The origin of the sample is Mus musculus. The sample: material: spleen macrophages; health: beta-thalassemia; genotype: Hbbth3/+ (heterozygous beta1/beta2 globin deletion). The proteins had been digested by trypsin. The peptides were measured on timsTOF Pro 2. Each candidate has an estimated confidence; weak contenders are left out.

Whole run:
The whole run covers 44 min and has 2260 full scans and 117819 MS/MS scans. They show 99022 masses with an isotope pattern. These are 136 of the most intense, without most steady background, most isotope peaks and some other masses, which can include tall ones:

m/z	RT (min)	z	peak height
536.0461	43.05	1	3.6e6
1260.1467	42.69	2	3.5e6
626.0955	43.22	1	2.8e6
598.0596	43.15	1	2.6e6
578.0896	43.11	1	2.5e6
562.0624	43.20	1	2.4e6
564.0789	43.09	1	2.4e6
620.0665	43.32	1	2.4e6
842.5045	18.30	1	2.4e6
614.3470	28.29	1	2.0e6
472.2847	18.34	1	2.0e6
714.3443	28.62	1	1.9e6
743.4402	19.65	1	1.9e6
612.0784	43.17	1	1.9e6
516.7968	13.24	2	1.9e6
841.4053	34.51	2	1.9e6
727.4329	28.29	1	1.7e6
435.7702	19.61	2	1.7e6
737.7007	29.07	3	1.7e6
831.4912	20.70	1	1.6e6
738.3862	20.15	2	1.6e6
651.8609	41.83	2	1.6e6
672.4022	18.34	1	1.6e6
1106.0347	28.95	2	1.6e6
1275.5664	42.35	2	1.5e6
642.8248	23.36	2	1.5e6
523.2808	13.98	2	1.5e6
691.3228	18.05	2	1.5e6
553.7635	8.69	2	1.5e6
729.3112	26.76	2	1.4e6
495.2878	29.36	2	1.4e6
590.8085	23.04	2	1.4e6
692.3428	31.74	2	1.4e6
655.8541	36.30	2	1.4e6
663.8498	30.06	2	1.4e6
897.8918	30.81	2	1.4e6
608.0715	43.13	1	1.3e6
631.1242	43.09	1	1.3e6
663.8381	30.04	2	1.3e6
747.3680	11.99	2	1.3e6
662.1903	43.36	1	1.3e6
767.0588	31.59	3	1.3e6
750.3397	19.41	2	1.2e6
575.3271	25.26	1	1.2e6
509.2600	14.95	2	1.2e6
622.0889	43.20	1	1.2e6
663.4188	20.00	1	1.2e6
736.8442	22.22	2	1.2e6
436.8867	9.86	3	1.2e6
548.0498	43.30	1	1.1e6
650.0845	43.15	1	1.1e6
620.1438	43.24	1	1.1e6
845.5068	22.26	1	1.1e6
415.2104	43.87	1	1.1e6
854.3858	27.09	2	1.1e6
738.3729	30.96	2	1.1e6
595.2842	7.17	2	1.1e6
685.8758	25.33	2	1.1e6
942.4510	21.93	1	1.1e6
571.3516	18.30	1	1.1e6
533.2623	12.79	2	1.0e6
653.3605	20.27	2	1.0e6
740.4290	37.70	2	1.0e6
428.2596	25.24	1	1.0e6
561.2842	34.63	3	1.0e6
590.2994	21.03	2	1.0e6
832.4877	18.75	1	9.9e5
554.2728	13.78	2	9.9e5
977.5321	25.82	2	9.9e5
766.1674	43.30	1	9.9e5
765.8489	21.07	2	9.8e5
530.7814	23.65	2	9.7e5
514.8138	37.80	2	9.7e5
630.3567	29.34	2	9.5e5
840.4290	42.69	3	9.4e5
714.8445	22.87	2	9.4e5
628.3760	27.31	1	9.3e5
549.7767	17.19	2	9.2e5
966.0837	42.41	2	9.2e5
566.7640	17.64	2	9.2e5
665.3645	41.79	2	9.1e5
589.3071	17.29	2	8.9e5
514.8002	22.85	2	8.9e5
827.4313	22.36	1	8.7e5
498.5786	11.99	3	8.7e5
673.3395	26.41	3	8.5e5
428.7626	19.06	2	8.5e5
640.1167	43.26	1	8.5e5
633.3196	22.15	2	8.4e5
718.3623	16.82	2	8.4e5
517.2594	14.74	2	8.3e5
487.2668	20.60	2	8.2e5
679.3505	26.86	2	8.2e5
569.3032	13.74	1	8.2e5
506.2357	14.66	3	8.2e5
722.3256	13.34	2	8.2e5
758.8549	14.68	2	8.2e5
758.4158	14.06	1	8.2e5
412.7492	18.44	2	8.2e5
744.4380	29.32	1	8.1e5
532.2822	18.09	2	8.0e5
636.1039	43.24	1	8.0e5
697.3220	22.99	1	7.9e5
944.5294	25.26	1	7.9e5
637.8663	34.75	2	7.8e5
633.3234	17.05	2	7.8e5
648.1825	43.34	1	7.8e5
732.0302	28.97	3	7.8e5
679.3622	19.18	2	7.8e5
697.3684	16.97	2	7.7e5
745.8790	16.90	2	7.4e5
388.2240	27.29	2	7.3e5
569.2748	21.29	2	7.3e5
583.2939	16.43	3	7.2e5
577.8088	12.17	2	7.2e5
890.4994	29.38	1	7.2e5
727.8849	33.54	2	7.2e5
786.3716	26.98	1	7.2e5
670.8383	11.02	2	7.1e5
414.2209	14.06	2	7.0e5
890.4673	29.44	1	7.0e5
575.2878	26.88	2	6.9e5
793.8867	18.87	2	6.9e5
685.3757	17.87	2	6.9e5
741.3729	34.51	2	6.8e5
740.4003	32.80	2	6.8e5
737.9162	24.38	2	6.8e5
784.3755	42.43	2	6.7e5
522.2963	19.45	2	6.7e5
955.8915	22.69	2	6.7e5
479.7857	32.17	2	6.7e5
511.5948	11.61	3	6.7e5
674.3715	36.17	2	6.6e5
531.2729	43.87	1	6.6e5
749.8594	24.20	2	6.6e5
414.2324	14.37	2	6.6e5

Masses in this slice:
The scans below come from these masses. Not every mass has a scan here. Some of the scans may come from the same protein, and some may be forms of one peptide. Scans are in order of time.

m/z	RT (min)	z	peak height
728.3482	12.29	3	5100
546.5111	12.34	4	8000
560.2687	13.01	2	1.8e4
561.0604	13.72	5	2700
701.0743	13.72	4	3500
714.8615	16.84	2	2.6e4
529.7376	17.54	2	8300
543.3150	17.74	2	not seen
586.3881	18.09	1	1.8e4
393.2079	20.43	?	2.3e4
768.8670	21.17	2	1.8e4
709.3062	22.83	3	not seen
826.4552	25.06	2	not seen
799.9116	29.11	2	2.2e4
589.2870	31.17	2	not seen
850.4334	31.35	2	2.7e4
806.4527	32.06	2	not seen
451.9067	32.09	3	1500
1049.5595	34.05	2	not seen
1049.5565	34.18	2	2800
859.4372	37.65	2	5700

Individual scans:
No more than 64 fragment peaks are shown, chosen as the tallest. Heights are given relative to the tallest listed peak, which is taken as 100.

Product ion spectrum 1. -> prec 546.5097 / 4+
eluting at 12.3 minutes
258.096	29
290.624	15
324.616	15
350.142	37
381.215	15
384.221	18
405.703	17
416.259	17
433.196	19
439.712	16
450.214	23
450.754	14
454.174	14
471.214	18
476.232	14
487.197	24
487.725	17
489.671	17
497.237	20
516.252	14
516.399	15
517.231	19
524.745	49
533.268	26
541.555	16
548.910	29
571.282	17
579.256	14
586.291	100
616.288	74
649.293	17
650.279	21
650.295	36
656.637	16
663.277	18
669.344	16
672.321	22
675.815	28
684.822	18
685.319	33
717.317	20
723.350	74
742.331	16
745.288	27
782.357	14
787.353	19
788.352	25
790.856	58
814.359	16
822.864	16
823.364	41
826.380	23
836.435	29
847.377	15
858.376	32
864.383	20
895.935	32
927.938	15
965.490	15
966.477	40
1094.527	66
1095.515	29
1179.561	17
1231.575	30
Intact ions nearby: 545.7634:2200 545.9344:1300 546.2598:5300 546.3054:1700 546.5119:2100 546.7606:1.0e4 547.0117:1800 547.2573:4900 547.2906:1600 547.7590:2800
Proposed peptides:
1. LSQPLPDHHEELHAEQM(ox)R (prob. 90%)
Fragment ions: 450.214 is y(3), 579.256 is y(4), 650.295 is y(5), 787.353 is y(6), 822.864 is y(13)++, 548.910 is y(13)+++, 927.938 is y(15)++, 586.291 is y(5)-CH4SO, 723.350 is y(6)-CH4SO, 836.435 is y(7)-CH4SO, 1094.527 is y(9)-CH4SO, 1231.575 is y(10)-CH4SO, 895.935 is y(15)-CH4SO++

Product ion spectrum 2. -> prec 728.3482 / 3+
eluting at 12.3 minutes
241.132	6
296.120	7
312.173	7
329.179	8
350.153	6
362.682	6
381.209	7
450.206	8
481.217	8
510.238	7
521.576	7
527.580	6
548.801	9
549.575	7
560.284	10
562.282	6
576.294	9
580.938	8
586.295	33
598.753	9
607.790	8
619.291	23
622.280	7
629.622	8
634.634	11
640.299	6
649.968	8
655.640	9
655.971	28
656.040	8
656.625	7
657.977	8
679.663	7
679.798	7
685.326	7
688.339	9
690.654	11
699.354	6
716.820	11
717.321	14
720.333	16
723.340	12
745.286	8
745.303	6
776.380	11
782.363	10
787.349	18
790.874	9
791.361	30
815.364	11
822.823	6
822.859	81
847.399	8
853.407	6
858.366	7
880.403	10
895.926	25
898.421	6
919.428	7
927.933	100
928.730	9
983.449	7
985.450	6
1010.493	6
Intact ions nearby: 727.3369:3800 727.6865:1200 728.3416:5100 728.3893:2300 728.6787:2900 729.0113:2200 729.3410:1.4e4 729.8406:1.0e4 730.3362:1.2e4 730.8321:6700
The same neutral mass as scan 1, at another charge and at about the same time. Shared peaks include scan 1's y(3), y(6), y(13)++ and y(15)++.
Proposed peptides:
1. LSQPLPDHHEELHAEQM(ox)R (prob. 90%)
Fragment ions: 450.206 is y(3), 787.349 is y(6), 716.820 is y(11)++, 822.859 is y(13)++, 927.933 is y(15)++, 690.654 is y(17)+++, 329.179 is b(3), 586.295 is y(5)-CH4SO, 895.926 is y(15)-CH4SO++, 919.428 is y(15)-NH3++, 983.449 is y(16)-NH3++, 560.284 is int(PLPDH), 745.286 is int(PDHHEE), 717.321 is y(11)++ M+1

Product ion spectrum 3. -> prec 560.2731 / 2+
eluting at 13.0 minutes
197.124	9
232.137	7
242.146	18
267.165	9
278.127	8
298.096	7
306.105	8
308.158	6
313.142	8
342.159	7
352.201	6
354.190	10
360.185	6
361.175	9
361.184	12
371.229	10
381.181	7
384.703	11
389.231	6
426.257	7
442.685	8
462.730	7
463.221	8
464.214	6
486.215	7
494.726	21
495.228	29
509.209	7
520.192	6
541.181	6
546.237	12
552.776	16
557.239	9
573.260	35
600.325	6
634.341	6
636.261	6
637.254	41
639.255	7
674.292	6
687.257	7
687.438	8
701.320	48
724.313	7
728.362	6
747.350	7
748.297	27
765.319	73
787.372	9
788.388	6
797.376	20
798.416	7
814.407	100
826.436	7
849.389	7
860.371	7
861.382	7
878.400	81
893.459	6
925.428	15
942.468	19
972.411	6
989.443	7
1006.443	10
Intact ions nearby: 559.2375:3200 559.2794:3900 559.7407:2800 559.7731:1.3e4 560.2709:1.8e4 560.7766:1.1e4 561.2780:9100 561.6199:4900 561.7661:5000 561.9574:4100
Proposed peptides:
1. IQLQEM(ox)GER (prob. 99%)
Fragment ions: 361.184 is y(3), 637.254 is y(5), 765.319 is y(6), 878.400 is y(7), 1006.443 is y(8), 242.146 is b(2), 573.260 is y(5)-CH4SO, 701.320 is y(6)-CH4SO, 748.297 is y(6)-NH3, 860.371 is y(7)-H2O, 861.382 is y(7)-NH3, 989.443 is y(8)-NH3, 494.726 is y(8)-H2O++, 495.228 is y(8)-NH3++

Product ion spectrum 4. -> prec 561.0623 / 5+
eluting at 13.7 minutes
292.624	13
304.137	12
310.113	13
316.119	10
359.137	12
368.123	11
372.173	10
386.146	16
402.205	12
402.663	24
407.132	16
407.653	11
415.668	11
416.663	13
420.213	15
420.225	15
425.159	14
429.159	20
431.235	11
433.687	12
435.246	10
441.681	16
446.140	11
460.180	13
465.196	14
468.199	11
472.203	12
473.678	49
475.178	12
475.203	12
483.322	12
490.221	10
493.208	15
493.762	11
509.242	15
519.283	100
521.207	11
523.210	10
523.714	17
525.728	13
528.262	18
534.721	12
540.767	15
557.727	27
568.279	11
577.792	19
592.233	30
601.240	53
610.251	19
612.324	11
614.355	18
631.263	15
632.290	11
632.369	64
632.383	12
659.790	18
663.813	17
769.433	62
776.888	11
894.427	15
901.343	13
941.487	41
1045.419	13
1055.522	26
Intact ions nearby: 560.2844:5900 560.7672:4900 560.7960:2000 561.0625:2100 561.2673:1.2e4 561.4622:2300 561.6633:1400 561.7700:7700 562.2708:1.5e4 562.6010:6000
Proposed peptides:
1. TM(ox)HGHDHNVSSVAIM(ox)PNGDHIVSASR (prob. 90%)
Fragment ions: 420.225 is y(4), 519.283 is y(5), 632.369 is y(6), 769.433 is y(7), 941.487 is y(9), 1055.522 is y(10), 528.262 is y(10)++, 386.146 is b(3), 416.663 is b(7)++, 473.678 is b(8)++, 316.119 is b(8)+++, 1045.419 is b(9), 523.210 is b(9)++, 610.251 is b(11)++, 659.790 is b(12)++, 402.205 is y(4)-H2O, 614.355 is y(6)-H2O, 568.279 is y(11)-NH3++, 425.159 is b(4)-H2O, 407.653 is b(7)-H2O++, 557.727 is b(10)-H2O++, 601.240 is b(11)-H2O++, 310.113 is int(GHD), 359.137 is int(M(ox)PN), 521.207 is int(PNGDH)

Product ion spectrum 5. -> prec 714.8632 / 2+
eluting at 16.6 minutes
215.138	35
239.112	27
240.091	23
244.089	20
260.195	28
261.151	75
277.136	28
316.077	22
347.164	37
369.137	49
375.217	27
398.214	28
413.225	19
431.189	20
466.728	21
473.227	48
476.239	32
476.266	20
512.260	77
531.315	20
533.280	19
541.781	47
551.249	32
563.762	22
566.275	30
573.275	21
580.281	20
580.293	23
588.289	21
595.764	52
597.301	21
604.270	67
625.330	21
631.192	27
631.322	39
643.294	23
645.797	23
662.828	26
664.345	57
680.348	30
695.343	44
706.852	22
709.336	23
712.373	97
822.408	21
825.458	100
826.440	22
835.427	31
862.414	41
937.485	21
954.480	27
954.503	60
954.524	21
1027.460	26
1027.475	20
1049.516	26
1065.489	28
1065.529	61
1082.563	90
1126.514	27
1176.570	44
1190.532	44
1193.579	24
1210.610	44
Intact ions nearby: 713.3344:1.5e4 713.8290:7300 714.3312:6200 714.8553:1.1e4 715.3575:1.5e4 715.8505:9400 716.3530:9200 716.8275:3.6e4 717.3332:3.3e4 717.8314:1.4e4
Proposed peptides:
1. AFQQEISLNHNK (prob. 99%)
Fragment ions: 261.151 is y(2), 398.214 is y(3), 512.260 is y(4), 625.330 is y(5), 712.373 is y(6), 825.458 is y(7), 413.225 is y(7)++, 954.503 is y(8), 1082.563 is y(9), 541.781 is y(9)++, 1210.610 is y(10), 604.270 is b(5), 695.343 is y(6)-NH3, 937.485 is y(8)-NH3, 1065.529 is y(9)-NH3, 533.280 is y(9)-NH3++, 1193.579 is y(10)-NH3, 597.301 is y(10)-NH3++

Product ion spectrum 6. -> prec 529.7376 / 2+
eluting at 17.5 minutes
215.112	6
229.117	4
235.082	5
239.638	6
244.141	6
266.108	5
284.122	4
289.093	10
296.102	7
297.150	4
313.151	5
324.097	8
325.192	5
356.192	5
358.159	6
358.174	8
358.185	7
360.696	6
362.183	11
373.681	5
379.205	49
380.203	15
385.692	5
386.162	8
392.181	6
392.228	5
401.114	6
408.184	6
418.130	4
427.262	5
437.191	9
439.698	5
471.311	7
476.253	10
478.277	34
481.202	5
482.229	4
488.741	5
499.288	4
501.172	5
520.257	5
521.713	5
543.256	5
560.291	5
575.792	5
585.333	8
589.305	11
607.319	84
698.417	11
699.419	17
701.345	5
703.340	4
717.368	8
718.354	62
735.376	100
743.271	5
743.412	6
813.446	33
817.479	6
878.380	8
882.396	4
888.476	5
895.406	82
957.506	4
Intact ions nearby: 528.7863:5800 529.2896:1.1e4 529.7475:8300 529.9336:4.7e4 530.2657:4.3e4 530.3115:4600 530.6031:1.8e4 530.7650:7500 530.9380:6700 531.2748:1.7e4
Proposed peptides:
1. YC(cam)QEVFGR (prob. 99%)
Fragment ions: 379.205 is y(3), 478.277 is y(4), 239.638 is y(4)++, 607.319 is y(5), 735.376 is y(6), 895.406 is y(7), 324.097 is b(2), 215.112 is y(2)-NH3, 362.183 is y(3)-NH3, 589.305 is y(5)-H2O, 717.368 is y(6)-H2O, 718.354 is y(6)-NH3, 878.380 is y(7)-NH3, 439.698 is y(7)-NH3++, 296.102 is a(2), 229.117 is int(EV), 289.093 is int(C(cam)Q)

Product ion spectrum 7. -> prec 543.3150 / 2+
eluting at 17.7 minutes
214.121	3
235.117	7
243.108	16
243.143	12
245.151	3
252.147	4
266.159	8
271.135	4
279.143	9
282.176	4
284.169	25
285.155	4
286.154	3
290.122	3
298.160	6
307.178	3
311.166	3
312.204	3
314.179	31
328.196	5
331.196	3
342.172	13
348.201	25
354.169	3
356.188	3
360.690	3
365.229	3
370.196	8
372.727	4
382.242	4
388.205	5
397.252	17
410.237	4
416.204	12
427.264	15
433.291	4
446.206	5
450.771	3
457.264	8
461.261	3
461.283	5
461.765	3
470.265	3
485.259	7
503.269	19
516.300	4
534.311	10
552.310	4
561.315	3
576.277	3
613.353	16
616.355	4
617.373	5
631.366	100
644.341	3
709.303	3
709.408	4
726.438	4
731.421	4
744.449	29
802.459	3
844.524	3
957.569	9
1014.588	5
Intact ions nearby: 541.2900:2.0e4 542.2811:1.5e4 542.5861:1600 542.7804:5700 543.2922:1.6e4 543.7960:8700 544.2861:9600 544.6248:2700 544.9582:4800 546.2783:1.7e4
Proposed peptides:
1. NAGVPLIHHK (prob. 70%)
2. none of these (prob. 30%)
Fragment ions: 284.169 is y(2), 534.311 is y(4), 744.449 is y(6), 372.727 is y(6)++, 450.771 is y(8)++, 243.108 is b(3), 342.172 is b(4), 552.310 is b(6), 802.459 is b(8), 470.265 is b(9)++, 266.159 is y(2)-H2O, 516.300 is y(4)-H2O, 314.179 is a(4), 388.205 is int(IHH), 461.283 is int(PLIH)

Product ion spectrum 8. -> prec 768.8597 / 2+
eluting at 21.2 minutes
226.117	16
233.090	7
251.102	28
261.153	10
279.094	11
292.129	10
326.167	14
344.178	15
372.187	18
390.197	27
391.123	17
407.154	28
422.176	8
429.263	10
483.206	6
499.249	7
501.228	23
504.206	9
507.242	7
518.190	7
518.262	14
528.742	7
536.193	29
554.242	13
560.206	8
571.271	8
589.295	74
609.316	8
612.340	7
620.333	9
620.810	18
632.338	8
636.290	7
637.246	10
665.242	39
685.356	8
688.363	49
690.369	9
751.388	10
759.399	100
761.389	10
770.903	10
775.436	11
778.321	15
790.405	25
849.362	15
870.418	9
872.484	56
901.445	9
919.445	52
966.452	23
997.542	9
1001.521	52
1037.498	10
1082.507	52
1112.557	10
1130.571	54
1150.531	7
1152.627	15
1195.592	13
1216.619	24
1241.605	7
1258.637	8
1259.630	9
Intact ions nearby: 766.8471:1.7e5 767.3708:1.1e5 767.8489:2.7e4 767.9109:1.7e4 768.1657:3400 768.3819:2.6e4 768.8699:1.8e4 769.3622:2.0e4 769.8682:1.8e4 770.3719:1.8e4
Proposed peptides:
1. DYQEEIAVAQENK (prob. 99%)
Fragment ions: 261.153 is y(2), 390.197 is y(3), 518.262 is y(4), 589.295 is y(5), 688.363 is y(6), 759.399 is y(7), 872.484 is y(8), 1001.521 is y(9), 1130.571 is y(10), 1258.637 is y(11), 279.094 is b(2), 407.154 is b(3), 536.193 is b(4), 665.242 is b(5), 778.321 is b(6), 849.362 is b(7), 372.187 is y(3)-H2O, 501.228 is y(4)-NH3, 1112.557 is y(10)-H2O, 1241.605 is y(11)-NH3, 620.810 is y(11)-H2O++, 518.190 is b(4)-H2O, 251.102 is a(2), 637.246 is a(5), 292.129 is int(YQ), 1259.630 is y(11) M+1

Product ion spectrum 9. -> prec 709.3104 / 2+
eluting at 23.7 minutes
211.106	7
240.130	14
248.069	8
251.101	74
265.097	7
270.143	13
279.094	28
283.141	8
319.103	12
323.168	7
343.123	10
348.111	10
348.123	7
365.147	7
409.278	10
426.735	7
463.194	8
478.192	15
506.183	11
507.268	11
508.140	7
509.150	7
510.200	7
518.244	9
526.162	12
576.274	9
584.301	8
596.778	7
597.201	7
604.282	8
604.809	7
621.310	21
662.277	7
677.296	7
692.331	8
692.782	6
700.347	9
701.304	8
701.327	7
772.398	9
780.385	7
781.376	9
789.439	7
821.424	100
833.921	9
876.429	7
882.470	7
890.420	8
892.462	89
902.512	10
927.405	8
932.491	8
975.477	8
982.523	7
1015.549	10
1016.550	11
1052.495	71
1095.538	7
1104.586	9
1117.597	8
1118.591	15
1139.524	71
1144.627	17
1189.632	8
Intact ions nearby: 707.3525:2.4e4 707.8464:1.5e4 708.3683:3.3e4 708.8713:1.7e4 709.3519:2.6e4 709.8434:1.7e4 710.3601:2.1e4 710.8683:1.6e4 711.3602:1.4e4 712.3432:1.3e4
Proposed peptides:
1. DYSC(cam)ALSNNFAR (prob. 99%)
Fragment ions: 507.268 is y(4), 621.310 is y(5), 821.424 is y(7), 892.462 is y(8), 1052.495 is y(9), 1139.524 is y(10), 279.094 is b(2), 526.162 is b(4), 597.201 is b(5), 604.282 is y(5)-NH3, 348.123 is b(3)-H2O, 251.101 is a(2), 248.069 is int(SC(cam)), 463.194 is int(SNNF)

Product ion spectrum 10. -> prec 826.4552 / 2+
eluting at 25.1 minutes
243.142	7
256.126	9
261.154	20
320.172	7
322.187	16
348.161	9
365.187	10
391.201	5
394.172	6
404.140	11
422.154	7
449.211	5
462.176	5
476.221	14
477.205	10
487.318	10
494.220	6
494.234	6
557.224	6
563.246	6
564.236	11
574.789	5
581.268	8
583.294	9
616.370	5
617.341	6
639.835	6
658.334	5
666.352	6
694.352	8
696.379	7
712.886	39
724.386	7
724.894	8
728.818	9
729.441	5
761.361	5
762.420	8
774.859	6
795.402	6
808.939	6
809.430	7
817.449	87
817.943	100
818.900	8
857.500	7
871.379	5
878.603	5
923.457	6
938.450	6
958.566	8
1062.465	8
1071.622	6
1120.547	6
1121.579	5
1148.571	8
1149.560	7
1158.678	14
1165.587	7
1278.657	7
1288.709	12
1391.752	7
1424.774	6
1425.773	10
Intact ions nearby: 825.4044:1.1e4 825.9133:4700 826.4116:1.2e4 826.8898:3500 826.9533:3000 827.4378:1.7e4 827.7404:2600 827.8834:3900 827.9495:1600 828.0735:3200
Proposed peptides:
1. QVHESLTQLELINK (prob. 99%)
Fragment ions: 261.154 is y(2), 487.318 is y(4), 616.370 is y(5), 729.441 is y(6), 857.500 is y(7), 958.566 is y(8), 1071.622 is y(9), 1158.678 is y(10), 1424.774 is y(12), 712.886 is y(12)++, 762.420 is y(13)++, 365.187 is b(3), 494.234 is b(4), 581.268 is b(5), 694.352 is b(6), 795.402 is b(7), 923.457 is b(8), 1165.587 is b(10), 583.294 is b(10)++, 1278.657 is b(11), 639.835 is b(11)++, 1391.752 is b(12), 696.379 is b(12)++, 243.142 is y(2)-H2O, 348.161 is b(3)-NH3, 476.221 is b(4)-H2O, 477.205 is b(4)-NH3, 563.246 is b(5)-H2O, 564.236 is b(5)-NH3, 1148.571 is b(10)-NH3, 574.789 is b(10)-NH3++, 666.352 is a(6), 817.449 is precursor-H2O++, 817.943 is precursor-NH3++, 1425.773 is y(12) M+1

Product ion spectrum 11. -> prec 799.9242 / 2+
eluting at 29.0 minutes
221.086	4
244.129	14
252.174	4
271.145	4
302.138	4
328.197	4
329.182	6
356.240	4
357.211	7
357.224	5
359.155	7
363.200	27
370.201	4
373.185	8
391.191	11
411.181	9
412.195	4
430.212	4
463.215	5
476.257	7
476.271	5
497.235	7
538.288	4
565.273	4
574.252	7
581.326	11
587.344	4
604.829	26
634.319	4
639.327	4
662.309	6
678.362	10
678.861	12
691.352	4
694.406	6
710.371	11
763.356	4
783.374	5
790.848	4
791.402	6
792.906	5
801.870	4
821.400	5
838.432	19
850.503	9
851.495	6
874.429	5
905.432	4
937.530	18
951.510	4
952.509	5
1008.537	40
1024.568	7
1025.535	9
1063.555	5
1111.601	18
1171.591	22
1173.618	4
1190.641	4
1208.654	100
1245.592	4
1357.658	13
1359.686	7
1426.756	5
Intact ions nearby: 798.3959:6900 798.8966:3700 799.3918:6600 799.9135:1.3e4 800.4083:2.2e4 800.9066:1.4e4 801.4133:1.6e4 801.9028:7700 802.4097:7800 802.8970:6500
Proposed peptides:
1. TAAFPSSSGVLYTVAK (prob. 99%)
Fragment ions: 581.326 is y(5), 694.406 is y(6), 850.503 is y(8), 937.530 is y(9), 1024.568 is y(10), 1111.601 is y(11), 1208.654 is y(12), 604.829 is y(12)++, 678.362 is y(13)++, 1426.756 is y(14), 244.129 is b(3), 391.191 is b(4), 662.309 is b(7), 905.432 is b(10), 1190.641 is y(12)-H2O, 373.185 is b(4)-H2O, 363.200 is a(4), 634.319 is a(7), 791.402 is precursor-NH3++, 357.211 is int(SGVL), 359.155 is int(PSSS), 678.861 is y(13)++ M+1
Probably mixed in: ELGEYGLQAYTEVK (2+, m/z 800.40): 476.271 is y(4), 710.371 is y(6), 838.432 is y(7), 951.510 is y(8), 1008.537 is y(9), 1171.591 is y(10), 1357.658 is y(12)

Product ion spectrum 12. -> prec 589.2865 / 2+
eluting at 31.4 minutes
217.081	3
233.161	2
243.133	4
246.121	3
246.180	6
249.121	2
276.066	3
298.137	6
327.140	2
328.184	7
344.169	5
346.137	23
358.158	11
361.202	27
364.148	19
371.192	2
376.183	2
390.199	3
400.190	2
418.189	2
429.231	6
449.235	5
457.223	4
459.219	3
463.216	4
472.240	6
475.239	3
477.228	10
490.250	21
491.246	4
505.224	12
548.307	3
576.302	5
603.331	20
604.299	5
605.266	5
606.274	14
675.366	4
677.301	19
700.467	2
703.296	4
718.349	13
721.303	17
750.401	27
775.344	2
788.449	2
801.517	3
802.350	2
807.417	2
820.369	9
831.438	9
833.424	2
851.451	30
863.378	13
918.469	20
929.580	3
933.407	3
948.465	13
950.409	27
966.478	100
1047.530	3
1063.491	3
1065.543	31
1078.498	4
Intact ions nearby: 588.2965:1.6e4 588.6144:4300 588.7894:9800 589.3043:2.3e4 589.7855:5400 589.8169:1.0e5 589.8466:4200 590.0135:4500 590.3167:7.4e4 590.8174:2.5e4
Proposed peptides:
1. VC(cam)SLLEDWR (prob. 90%)
Fragment ions: 361.202 is y(2), 605.266 is y(4), 718.349 is y(5), 831.438 is y(6), 918.469 is y(7), 1078.498 is y(8), 344.169 is y(2)-NH3
Probably mixed in: LVDTFLEDVK (2+, m/z 589.82): 246.180 is y(2), 328.184 is b(3), 490.250 is y(4), 576.302 is b(5), 603.331 is y(5), 750.401 is y(6), 851.451 is y(7), 966.478 is y(8), 1065.543 is y(9)

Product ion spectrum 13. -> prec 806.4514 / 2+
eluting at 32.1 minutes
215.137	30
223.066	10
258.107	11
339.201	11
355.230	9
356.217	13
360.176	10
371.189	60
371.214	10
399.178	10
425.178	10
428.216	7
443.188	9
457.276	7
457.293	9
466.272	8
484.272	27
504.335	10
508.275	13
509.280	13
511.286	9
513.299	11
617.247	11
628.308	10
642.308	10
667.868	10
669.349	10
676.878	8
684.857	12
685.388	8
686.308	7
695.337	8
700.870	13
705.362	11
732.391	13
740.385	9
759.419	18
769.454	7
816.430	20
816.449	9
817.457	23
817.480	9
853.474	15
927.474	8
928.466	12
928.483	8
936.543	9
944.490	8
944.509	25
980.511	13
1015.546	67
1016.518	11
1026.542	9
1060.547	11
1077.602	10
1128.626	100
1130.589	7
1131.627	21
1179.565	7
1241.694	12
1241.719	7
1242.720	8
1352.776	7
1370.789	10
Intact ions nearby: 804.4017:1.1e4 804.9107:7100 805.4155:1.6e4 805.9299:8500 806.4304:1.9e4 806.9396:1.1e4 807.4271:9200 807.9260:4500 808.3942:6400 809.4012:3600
Proposed peptides:
1. IEQIIAQGEQLIEK (prob. 99%)
Fragment ions: 759.419 is y(6), 816.449 is y(7), 944.509 is y(8), 1015.546 is y(9), 508.275 is y(9)++, 1128.626 is y(10), 1241.719 is y(11), 685.388 is y(12)++, 371.189 is b(3), 484.272 is b(4), 853.474 is b(8), 927.474 is y(8)-NH3, 676.878 is y(12)-NH3++, 466.272 is b(4)-H2O, 215.137 is a(2), 258.107 is int(EQ), 356.217 is int(LIE), 428.216 is int(GEQL), 443.188 is int(QGEQ), 928.483 is y(8)-NH3 M+1, 1242.720 is y(11) M+1

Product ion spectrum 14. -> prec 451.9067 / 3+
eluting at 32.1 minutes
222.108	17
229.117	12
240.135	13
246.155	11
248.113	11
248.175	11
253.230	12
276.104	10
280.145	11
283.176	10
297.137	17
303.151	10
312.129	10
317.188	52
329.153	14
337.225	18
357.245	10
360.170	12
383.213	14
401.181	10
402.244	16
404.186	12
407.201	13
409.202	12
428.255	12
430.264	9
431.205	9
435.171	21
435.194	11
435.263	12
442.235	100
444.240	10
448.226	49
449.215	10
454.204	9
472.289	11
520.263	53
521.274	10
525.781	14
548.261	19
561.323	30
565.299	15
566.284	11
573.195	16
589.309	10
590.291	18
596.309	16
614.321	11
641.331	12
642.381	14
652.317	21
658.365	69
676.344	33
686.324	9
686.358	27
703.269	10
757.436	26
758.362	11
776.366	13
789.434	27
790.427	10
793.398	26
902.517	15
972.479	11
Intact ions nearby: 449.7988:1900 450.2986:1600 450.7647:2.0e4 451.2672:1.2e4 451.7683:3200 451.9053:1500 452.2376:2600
Proposed peptides:
1. WQHLLDLMAAR (prob. 99%)
Fragment ions: 246.155 is y(2), 317.188 is y(3), 448.226 is y(4), 561.323 is y(5), 676.344 is y(6), 789.434 is y(7), 902.517 is y(8), 565.299 is b(4), 793.398 is b(6), 590.291 is b(10)++, 431.205 is y(4)-NH3, 297.137 is b(2)-H2O, 435.171 is b(3)-NH3, 548.261 is b(4)-NH3, 776.366 is b(6)-NH3

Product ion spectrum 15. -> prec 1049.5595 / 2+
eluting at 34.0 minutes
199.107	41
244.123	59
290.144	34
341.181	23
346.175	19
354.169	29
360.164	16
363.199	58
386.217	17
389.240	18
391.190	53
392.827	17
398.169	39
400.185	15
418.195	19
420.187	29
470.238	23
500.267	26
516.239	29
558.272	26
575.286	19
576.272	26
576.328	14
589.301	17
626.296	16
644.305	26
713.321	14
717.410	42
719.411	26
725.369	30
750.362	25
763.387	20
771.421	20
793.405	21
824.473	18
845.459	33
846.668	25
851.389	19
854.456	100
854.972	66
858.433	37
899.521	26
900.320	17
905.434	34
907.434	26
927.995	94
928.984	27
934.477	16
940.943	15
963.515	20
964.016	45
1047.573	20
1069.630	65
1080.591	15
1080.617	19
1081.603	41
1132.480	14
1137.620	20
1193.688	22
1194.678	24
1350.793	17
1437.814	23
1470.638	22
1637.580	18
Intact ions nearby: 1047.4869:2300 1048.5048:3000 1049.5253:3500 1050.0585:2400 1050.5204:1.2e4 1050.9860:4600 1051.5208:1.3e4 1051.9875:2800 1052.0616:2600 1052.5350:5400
Relative to scan 11, the neutral mass is about 499.27 Da heavier. Shared peaks include scan 11's b(10). Moved by the same mass, divided by the ion's charge: scan 11's y(5) to 1080.591 (y(9) here), y(6) to 1193.688 (y(10) here), y(12)++ to 854.456 (y(16)++ here), y(13)++ to 927.995 (y(17)++ here).
Proposed peptides:
1. TAAFPSSSGVLYTVAKEELK (prob. 90%)
Fragment ions: 389.240 is y(3), 717.410 is y(6), 1080.591 is y(9), 1193.688 is y(10), 854.456 is y(16)++, 927.995 is y(17)++, 963.515 is y(18)++, 575.286 is b(6), 905.434 is b(10), 500.267 is y(4)-H2O, 899.521 is y(8)-H2O, 845.459 is y(16)-H2O++, 470.238 is b(5)-H2O, 644.305 is b(7)-H2O, 964.016 is y(18)++ M+1

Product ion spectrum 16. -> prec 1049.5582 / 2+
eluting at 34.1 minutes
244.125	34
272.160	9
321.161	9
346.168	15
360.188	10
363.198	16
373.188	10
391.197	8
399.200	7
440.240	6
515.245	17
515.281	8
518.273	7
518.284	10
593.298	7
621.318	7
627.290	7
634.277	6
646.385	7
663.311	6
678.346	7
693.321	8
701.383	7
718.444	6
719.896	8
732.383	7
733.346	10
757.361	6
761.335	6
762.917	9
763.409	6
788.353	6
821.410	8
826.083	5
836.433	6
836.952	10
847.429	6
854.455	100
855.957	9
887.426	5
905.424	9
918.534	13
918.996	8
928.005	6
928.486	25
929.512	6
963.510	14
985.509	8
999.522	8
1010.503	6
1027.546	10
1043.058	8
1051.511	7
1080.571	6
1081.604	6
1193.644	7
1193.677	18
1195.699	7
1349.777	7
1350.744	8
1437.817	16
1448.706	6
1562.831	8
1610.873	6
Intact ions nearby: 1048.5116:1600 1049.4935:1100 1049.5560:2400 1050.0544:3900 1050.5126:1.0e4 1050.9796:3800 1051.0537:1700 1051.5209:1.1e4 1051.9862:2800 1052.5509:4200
The same precursor as scan 15 and at about the same time. The peaks in common include that scan's b(10), y(10), y(16)++, y(17)++ and y(18)++.
Proposed peptides:
1. TAAFPSSSGVLYTVAKEELK (prob. 90%)
Fragment ions: 518.284 is y(4), 646.385 is y(5), 1193.677 is y(10), 1349.777 is y(12), 1610.873 is y(15), 854.455 is y(16)++, 928.005 is y(17)++, 963.510 is y(18)++, 244.125 is b(3), 391.197 is b(4), 905.424 is b(10), 918.996 is y(17)-H2O++, 373.188 is b(4)-H2O, 788.353 is b(9)-H2O, 887.426 is b(10)-H2O, 1562.831 is b(16)-H2O, 272.160 is int(TVA), 515.245 is int(PSSSGV)

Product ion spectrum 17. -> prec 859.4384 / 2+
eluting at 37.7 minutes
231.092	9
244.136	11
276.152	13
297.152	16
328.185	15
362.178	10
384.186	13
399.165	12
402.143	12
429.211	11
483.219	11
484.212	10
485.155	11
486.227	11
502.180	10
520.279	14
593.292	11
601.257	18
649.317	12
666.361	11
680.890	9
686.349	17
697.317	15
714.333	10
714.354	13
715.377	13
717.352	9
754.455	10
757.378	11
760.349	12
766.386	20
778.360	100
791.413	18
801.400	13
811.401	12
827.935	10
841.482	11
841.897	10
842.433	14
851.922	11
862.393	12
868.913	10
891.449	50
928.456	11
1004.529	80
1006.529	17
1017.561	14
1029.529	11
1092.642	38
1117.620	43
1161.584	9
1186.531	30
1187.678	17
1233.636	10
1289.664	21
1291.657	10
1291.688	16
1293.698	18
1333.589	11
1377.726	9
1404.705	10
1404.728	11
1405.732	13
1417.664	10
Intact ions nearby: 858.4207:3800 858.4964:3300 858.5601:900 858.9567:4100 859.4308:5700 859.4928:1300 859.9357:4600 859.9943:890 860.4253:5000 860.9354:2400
Proposed peptides:
1. VSQNGDILIEEMIEK (prob. 99%)
Fragment ions: 276.152 is y(2), 520.279 is y(4), 649.317 is y(5), 778.360 is y(6), 891.449 is y(7), 1004.529 is y(8), 1117.620 is y(9), 1289.664 is y(11), 766.386 is y(13)++, 429.211 is b(4), 486.227 is b(5), 601.257 is b(6), 714.333 is b(7), 760.349 is y(6)-H2O, 757.378 is y(13)-H2O++, 801.400 is y(14)-NH3++, 297.152 is b(3)-H2O, 697.317 is b(7)-NH3, 686.349 is a(7)

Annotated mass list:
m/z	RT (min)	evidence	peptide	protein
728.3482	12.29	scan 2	LSQPLPDHHEELHAEQM(ox)R	Syne1
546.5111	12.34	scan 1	LSQPLPDHHEELHAEQM(ox)R	Syne1
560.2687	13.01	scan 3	IQLQEM(ox)GER	Syne1
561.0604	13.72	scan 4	TM(ox)HGHDHNVSSVAIM(ox)PNGDHIVSASR	Pafah1b1
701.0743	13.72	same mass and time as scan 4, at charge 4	TM(ox)HGHDHNVSSVAIM(ox)PNGDHIVSASR	Pafah1b1
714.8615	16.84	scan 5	AFQQEISLNHNK	Syne1
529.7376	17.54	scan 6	YC(cam)QEVFGR	Syne1 (or a close relative)
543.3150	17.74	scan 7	NAGVPLIHHK (uncertain)	-
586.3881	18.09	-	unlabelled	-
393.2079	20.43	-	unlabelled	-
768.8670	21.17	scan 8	DYQEEIAVAQENK	Syne1
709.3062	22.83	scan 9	DYSC(cam)ALSNNFAR	Syne1
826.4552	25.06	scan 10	QVHESLTQLELINK	Syne1
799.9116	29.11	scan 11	TAAFPSSSGVLYTVAK	Syne1
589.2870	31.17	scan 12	VC(cam)SLLEDWR	Syne1
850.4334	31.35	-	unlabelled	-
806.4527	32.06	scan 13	IEQIIAQGEQLIEK	Syne1
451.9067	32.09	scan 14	WQHLLDLMAAR	Syne1
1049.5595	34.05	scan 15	TAAFPSSSGVLYTVAKEELK	Syne1
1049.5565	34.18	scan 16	TAAFPSSSGVLYTVAKEELK	Syne1
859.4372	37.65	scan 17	VSQNGDILIEEMIEK	Syne1

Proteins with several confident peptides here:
- Scans 1, 2, 3, 5, 6, 8, 9, 10, 11, 12, 13, 14, 15, 16 and 17: 13 peptides of Nesprin-1 (Syne1, Q6ZWR6). These scans cover residues 7699-7716, 7806-7820, 7824-7845, 7869-7879, 8024-8043, 8051-8064, 8154-8179, 8198-8205, 8536-8544 and 8773-8784 of its 8799 residues. 1 of the peptides could also come from a close relative.